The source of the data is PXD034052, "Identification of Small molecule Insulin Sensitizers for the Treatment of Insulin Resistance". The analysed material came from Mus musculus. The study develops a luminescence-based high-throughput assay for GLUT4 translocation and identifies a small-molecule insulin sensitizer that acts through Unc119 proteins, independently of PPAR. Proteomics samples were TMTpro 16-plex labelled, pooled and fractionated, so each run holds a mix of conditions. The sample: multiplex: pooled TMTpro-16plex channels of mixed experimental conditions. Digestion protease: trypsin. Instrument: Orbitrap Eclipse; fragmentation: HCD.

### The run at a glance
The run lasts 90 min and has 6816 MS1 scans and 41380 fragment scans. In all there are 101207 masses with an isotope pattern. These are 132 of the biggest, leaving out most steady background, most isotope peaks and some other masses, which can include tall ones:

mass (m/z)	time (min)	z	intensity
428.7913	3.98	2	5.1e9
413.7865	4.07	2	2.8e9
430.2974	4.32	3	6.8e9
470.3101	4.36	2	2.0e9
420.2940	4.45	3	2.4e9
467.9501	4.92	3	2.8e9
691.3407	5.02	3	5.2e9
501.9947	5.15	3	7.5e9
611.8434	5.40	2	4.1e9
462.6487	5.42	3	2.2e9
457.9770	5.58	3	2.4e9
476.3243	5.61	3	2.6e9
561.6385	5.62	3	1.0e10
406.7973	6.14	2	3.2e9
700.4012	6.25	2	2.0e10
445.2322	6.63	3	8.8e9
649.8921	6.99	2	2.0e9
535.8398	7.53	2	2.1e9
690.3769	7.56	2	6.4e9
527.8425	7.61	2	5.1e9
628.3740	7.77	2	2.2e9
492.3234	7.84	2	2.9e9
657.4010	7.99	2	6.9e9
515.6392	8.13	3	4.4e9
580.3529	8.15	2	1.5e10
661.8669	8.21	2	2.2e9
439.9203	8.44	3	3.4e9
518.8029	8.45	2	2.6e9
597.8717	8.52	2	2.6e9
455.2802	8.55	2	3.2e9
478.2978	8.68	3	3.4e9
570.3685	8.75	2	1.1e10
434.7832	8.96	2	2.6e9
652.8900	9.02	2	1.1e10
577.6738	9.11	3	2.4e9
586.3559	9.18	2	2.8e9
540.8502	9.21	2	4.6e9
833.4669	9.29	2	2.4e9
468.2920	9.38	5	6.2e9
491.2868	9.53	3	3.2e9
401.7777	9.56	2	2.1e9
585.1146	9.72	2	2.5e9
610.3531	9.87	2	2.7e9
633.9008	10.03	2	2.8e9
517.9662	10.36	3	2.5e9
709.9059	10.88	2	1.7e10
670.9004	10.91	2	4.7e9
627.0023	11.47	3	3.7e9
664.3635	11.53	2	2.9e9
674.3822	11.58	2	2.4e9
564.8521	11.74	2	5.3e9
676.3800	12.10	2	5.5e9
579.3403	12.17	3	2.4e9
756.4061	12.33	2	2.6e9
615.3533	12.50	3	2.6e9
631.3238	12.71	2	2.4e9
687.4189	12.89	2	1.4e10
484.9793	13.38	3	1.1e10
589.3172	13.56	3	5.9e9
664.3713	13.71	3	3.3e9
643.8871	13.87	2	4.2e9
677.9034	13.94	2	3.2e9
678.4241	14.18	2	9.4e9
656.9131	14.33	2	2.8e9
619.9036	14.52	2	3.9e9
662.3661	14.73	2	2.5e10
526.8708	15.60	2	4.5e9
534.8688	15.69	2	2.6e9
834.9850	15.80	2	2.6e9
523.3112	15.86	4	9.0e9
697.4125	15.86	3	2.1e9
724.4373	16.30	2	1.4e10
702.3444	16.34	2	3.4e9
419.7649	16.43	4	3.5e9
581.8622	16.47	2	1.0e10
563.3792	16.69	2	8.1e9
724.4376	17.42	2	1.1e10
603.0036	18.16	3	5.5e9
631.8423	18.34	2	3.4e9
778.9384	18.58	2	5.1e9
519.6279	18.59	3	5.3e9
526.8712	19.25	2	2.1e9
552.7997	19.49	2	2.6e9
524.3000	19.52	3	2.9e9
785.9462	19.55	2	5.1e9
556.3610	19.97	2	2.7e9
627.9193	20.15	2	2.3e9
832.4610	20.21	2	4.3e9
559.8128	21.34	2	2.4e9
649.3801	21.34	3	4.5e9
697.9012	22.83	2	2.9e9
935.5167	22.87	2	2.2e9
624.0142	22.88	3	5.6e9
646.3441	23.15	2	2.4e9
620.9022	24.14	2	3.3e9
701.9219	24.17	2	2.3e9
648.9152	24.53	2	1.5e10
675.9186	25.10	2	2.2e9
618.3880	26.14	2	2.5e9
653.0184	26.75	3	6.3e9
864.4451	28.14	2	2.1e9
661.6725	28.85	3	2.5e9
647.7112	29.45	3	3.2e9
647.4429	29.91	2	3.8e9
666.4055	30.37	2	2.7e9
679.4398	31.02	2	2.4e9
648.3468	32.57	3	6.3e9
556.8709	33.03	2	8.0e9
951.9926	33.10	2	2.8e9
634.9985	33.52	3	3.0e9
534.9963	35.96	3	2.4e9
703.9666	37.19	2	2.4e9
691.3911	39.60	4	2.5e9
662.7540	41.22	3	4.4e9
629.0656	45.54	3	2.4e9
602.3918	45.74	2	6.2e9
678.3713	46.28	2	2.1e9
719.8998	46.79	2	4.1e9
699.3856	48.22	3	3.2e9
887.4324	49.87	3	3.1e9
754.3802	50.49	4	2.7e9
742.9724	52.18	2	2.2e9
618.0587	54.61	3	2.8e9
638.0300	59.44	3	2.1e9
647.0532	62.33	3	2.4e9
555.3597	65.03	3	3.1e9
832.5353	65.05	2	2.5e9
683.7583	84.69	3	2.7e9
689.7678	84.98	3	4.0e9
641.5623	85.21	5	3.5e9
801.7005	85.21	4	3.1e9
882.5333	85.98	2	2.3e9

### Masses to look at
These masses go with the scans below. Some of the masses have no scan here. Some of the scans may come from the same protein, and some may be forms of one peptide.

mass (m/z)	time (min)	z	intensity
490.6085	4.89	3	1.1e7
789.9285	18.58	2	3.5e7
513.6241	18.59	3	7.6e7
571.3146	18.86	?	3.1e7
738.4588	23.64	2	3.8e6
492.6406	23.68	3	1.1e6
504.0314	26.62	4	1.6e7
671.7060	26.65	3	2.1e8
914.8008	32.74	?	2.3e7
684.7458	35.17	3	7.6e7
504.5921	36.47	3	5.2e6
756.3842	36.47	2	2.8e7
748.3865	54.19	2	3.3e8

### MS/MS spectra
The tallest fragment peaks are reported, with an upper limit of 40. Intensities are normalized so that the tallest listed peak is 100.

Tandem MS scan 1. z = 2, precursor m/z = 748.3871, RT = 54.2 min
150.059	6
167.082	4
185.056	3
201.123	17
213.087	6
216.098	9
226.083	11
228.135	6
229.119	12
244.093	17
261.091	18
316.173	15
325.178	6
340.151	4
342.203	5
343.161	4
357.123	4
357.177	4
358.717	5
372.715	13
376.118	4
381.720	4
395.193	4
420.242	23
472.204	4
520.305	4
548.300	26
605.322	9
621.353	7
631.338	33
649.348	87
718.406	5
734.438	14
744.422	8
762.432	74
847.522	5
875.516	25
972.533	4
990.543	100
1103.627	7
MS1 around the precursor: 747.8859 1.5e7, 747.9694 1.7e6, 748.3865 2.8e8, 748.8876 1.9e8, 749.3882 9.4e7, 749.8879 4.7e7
Assignments: 150.059 is y1, 420.242 is b1, 548.300 is b2, 649.348 is b3, 762.432 is b4, 875.516 is b5, 990.543 is b6, 1103.627 is b7, 261.091 is y2-H2O, 376.118 is y3-NH3, 631.338 is b3-H2O, 744.422 is b4-H2O, 972.533 is b6-H2O, 520.305 is a2, 621.353 is a3, 734.438 is a4, 847.522 is a5, 201.123 is internal LD-CO, 216.098 is internal NE-CO, 226.083 is internal NE-H2O, 228.135 is internal LN, 229.119 is internal LD, 244.093 is internal NE, 342.203 is internal LLD, 343.161 is internal DLN, 357.177 is internal LNE, 472.204 is internal DLNE
Possible sequences:
#1 [+304.2071]-DQTLLDLNEM	99%

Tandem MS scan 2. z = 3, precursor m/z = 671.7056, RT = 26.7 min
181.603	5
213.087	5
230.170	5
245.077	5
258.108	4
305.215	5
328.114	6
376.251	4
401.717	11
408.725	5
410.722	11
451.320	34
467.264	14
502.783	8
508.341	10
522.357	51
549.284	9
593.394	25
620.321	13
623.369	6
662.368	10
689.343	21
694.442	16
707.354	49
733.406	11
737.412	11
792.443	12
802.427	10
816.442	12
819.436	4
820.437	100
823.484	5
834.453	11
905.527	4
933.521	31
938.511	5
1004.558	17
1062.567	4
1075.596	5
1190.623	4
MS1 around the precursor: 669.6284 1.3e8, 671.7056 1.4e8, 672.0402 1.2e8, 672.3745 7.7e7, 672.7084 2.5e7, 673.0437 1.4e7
Assignments: 451.320 is y1, 522.357 is y2, 593.394 is y3, 694.442 is y4, 823.484 is y5, 938.511 is y6, 819.436 is y13 2+, 376.251 is b1, 620.321 is b3, 707.354 is b4, 820.437 is b5, 933.521 is b6, 1004.558 is b7, 1075.596 is b8, 1190.623 is b9, 1062.567 is y8-H2O, 689.343 is b4-H2O, 802.427 is b5-H2O, 792.443 is a5, 905.527 is a6, 245.077 is internal ED, 258.108 is internal AAD, 305.215 is cleaved tag
Possible sequences:
#1 [+304.2071]-AEDSLLAADETAAK[+304.2071]	99%

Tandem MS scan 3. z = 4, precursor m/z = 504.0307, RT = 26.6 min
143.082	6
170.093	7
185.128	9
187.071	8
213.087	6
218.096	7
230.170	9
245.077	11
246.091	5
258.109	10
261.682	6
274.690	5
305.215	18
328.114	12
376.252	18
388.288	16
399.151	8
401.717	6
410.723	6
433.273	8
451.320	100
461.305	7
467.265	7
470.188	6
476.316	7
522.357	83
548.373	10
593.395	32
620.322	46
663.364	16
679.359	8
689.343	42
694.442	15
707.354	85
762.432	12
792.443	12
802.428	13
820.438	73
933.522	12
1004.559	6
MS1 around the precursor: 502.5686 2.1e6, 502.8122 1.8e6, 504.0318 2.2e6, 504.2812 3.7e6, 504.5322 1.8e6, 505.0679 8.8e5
The same neutral mass as scan 2, in a different charge state and at about the same time. Shared peaks include scan 2's b4, b5, b6, b7, y1, y2, y3 and y4.
Assignments: 451.320 is y1, 522.357 is y2, 261.682 is y2 2+, 593.395 is y3, 694.442 is y4, 376.252 is b1, 620.322 is b3, 707.354 is b4, 820.438 is b5, 933.522 is b6, 1004.559 is b7, 689.343 is b4-H2O, 802.428 is b5-H2O, 679.359 is a4, 792.443 is a5, 143.082 is internal AA, 185.128 is internal LA, 187.071 is internal AD, 245.077 is internal ED, 258.109 is internal AAD, 305.215 is cleaved tag
Possible sequences:
#1 [+304.2071]-AEDSLLAADETAAK[+304.2071]	99%

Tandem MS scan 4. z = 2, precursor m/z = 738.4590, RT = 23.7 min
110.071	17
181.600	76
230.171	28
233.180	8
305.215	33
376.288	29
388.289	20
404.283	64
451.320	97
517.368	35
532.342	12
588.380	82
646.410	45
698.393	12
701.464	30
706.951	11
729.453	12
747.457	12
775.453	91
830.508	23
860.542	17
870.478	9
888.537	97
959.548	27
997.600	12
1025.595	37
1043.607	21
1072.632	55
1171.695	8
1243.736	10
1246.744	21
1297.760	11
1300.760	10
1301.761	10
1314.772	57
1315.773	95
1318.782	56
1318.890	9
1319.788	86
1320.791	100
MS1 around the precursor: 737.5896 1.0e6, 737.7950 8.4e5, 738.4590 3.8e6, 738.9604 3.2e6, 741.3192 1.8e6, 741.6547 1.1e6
Assignments: 451.320 is y1, 588.380 is y2, 701.464 is y3, 830.508 is y4, 959.548 is y5, 1072.632 is y6, 404.283 is b1, 517.368 is b2, 646.410 is b3, 775.453 is b4, 888.537 is b5, 1025.595 is b6, 376.288 is a1, 747.457 is a4, 860.542 is a5, 997.600 is a6, 729.453 is precursor-H2O 2+, 110.071 is immonium H, 305.215 is cleaved tag
Possible sequences:
#1 [+304.2071]-VLEELHK[+304.2071]	98%

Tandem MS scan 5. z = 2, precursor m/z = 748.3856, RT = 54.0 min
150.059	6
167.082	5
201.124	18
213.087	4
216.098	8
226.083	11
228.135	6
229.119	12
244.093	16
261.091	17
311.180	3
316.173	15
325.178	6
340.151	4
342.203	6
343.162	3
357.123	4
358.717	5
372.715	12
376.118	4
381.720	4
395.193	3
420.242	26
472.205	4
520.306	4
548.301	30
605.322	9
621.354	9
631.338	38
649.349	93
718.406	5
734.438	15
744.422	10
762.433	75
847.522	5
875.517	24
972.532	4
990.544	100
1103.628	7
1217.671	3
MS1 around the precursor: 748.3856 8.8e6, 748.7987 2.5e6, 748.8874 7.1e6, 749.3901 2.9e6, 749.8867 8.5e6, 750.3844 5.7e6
Same precursor as scan 1 and at about the same time. The peaks in common include that scan's b1, b2, b3, b4, b5, b6, b7 and y1.
Assignments: 150.059 is y1, 420.242 is b1, 548.301 is b2, 649.349 is b3, 762.433 is b4, 875.517 is b5, 990.544 is b6, 1103.628 is b7, 1217.671 is b8, 261.091 is y2-H2O, 376.118 is y3-NH3, 631.338 is b3-H2O, 744.422 is b4-H2O, 972.532 is b6-H2O, 520.306 is a2, 621.354 is a3, 734.438 is a4, 847.522 is a5, 201.124 is internal LD-CO, 216.098 is internal NE-CO, 226.083 is internal NE-H2O, 228.135 is internal LN, 229.119 is internal LD, 244.093 is internal NE, 342.203 is internal LLD, 343.162 is internal DLN, 472.205 is internal DLNE
Possible sequences:
#1 [+304.2071]-DQTLLDLNEM	99%

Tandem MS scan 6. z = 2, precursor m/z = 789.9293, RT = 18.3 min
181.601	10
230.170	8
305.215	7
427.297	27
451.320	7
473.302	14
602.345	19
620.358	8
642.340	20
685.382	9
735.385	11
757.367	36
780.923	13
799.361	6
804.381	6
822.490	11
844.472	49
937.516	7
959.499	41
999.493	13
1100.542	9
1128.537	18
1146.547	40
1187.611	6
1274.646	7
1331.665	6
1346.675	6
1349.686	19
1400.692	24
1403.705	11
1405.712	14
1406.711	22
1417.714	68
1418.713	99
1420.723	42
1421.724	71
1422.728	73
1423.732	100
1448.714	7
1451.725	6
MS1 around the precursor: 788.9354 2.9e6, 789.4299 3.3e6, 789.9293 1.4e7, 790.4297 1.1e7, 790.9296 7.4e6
Assignments: 451.320 is y1, 844.472 is y4, 959.499 is y5, 1187.611 is y7, 620.358 is b3, 735.385 is b4, 999.493 is b6, 1128.537 is b7, 602.345 is b3-H2O, 1100.542 is a7, 780.923 is precursor-H2O 2+, 305.215 is cleaved tag
Possible sequences:
#1 [+304.2071]-SIDDLEEK[+304.2071] plus a sodium ion in place of a proton (+21.982 Da), site not determined	90%

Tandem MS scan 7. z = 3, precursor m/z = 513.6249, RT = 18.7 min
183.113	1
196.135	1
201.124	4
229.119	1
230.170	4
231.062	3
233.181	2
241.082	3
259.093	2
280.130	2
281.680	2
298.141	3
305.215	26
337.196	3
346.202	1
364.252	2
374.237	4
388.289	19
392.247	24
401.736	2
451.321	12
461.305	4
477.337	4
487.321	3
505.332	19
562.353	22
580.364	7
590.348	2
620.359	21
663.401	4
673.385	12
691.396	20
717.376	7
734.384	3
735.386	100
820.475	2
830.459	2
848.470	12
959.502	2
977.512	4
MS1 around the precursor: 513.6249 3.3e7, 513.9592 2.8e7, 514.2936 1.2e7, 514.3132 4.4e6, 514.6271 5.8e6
Compared with scan 6, the neutral mass is about 39.99 Da lighter. The peaks in common include scan 6's b3, b4 and y1. Moved by the same mass: that scan's b6 to 959.502.
Assignments: 451.321 is y1, 580.364 is y2, 691.396 is y3, 346.202 is y3 2+, 392.247 is b1, 505.332 is b2, 620.359 is b3, 735.386 is b4, 848.470 is b5, 959.502 is b6, 562.353 is y2-H2O, 281.680 is y2-H2O 2+, 673.385 is y3-H2O, 337.196 is y3-H2O 2+, 487.321 is b2-H2O, 717.376 is b4-H2O, 830.459 is b5-H2O, 364.252 is a1, 477.337 is a2, 820.475 is a5, 201.124 is internal ID-CO, 229.119 is internal ID, 231.062 is internal DD, 241.082 is internal E[-18.0106]E, 305.215 is cleaved tag
Possible sequences:
#1 [+304.2071]-SIDDLE[-18.0106]EK[+304.2071]	55%
#2 [+304.2071]-SIDDLEE[-18.0106]K[+304.2071]	35%
The doubt is over which residue is modified.

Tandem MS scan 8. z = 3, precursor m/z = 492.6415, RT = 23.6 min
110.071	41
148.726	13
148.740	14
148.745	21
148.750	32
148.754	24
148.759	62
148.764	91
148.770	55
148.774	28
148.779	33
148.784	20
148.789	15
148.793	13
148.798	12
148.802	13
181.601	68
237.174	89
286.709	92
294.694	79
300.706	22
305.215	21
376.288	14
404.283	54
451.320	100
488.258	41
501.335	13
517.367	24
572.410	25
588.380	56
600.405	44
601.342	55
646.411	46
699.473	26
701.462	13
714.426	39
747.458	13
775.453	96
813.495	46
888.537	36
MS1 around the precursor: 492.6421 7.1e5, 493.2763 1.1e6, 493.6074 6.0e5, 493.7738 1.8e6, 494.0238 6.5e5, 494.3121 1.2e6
The same neutral mass as scan 4, at another charge and at about the same time. Recurring here: that scan's b1, b2, b3, b4, b5, y1, y2 and y3.
Assignments: 451.320 is y1, 588.380 is y2, 294.694 is y2 2+, 701.462 is y3, 404.283 is b1, 517.367 is b2, 646.411 is b3, 775.453 is b4, 888.537 is b5, 376.288 is a1, 747.458 is a4, 110.071 is immonium H, 305.215 is cleaved tag
Possible sequences:
#1 [+304.2071]-VLEELHK[+304.2071]	98%

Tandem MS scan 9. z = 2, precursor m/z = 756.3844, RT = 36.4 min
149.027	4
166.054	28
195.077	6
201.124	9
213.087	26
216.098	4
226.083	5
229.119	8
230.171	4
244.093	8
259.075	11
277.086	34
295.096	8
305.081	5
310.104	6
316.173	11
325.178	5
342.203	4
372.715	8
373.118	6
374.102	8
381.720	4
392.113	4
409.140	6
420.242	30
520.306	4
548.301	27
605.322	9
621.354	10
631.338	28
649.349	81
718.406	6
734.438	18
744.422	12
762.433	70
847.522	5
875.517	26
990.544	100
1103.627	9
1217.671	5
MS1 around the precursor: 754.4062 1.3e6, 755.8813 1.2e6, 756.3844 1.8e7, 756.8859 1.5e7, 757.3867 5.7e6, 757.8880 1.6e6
Against scan 1, the neutral mass is about 15.99 Da heavier. Shared peaks include scan 1's b1, b2, b3, b4, b5, b6 and b7. Moved by the same mass: scan 1's y1 to 166.054.
Assignments: 166.054 is y1, 295.096 is y2, 409.140 is y3, 420.242 is b1, 548.301 is b2, 649.349 is b3, 762.433 is b4, 875.517 is b5, 990.544 is b6, 1103.627 is b7, 1217.671 is b8, 277.086 is y2-H2O, 392.113 is y3-NH3, 631.338 is b3-H2O, 744.422 is b4-H2O, 520.306 is a2, 621.354 is a3, 734.438 is a4, 847.522 is a5, 201.124 is internal LD-CO, 216.098 is internal NE-CO, 226.083 is internal NE-H2O, 229.119 is internal LD, 244.093 is internal NE, 342.203 is internal LLD
Possible sequences:
#1 [+304.2071]-DQTLLDLNEM[+15.9949]	99%

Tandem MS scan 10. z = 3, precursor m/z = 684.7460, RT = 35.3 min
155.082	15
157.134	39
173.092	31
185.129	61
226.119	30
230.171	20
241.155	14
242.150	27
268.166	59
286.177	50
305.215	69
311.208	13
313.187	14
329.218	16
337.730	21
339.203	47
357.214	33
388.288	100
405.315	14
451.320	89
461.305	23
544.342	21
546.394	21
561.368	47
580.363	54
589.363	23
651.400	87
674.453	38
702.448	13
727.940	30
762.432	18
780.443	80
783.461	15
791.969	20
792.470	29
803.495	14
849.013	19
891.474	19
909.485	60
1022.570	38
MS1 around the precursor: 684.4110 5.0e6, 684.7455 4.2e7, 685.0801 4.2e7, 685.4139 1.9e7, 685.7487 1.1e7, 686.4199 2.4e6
Assignments: 451.320 is y1, 580.363 is y2, 651.400 is y3, 780.443 is y4, 909.485 is y5, 1022.570 is y6, 727.940 is y7 2+, 791.969 is y8 2+, 185.129 is b2, 286.177 is b3, 357.214 is b4, 762.432 is y4-H2O, 891.474 is y5-H2O, 783.461 is y8-NH3 2+, 268.166 is b3-H2O, 339.203 is b4-H2O, 157.134 is a2, 329.218 is a4, 155.082 is internal AT-H2O, 173.092 is internal AT, 242.150 is internal LQ, 313.187 is internal ALQ, 546.394 is internal K[+304.2071]L, 561.368 is internal QK[+304.2071], 674.453 is internal LQK[+304.2071], 803.495 is internal QK[+304.2071]LE, 305.215 is cleaved tag, 792.470 is y8 2+ 13C
Possible sequences:
#1 LATALQK[+304.2071]LEEAEK[+304.2071]	99%

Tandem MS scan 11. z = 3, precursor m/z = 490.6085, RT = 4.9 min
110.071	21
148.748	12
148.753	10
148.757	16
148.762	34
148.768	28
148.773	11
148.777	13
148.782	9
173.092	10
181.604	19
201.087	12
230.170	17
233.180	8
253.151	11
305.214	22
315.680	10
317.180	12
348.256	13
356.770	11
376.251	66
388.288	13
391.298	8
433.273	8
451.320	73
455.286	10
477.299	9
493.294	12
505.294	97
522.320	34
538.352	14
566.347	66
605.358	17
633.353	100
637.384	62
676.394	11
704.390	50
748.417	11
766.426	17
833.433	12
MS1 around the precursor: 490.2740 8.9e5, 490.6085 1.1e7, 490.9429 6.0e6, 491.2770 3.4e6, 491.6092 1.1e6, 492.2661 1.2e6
Assignments: 451.320 is y1, 566.347 is y2, 637.384 is y3, 766.426 is y4, 376.251 is b1, 505.294 is b2, 633.353 is b3, 704.390 is b4, 833.433 is b5, 748.417 is y4-H2O, 348.256 is a1, 477.299 is a2, 605.358 is a3, 676.394 is a4, 173.092 is internal AE-CO, 201.087 is internal AE, 305.214 is cleaved tag
Possible sequences:
#1 [+304.2071]-AEQAEADK[+304.2071]	99%

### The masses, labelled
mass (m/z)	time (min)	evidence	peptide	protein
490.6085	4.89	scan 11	[+304.2071]-AEQAEADK[+304.2071]	Tpm1 (or a close relative)
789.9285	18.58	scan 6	[+304.2071]-SIDDLEEK[+304.2071] and a sodium ion in place of a proton (+21.982 Da), position not fixed by the fragments	Tpm1
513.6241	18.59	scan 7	[+304.2071]-SIDDLE[-18.0106]EK[+304.2071] (site uncertain)	Tpm1
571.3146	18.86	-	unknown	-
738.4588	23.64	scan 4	[+304.2071]-VLEELHK[+304.2071]	Tpm1
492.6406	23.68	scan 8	[+304.2071]-VLEELHK[+304.2071]	Tpm1
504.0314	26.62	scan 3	[+304.2071]-AEDSLLAADETAAK[+304.2071]	Tpm1
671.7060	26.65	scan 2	[+304.2071]-AEDSLLAADETAAK[+304.2071]	Tpm1
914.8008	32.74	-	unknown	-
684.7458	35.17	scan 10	LATALQK[+304.2071]LEEAEK[+304.2071]	Tpm1 (or a close relative)
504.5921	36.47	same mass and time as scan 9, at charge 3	[+304.2071]-DQTLLDLNEM[+15.9949]	a variant or close relative of Tpm1
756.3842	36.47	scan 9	[+304.2071]-DQTLLDLNEM[+15.9949]	a variant or close relative of Tpm1
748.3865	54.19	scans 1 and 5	[+304.2071]-DQTLLDLNEM	a variant or close relative of Tpm1

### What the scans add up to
- Scans 1, 2, 3, 4, 5, 6, 7, 8, 9, 10 and 11: 6 peptides of Tropomyosin 1, alpha (Tpm1, F8WID5) or of its close relatives.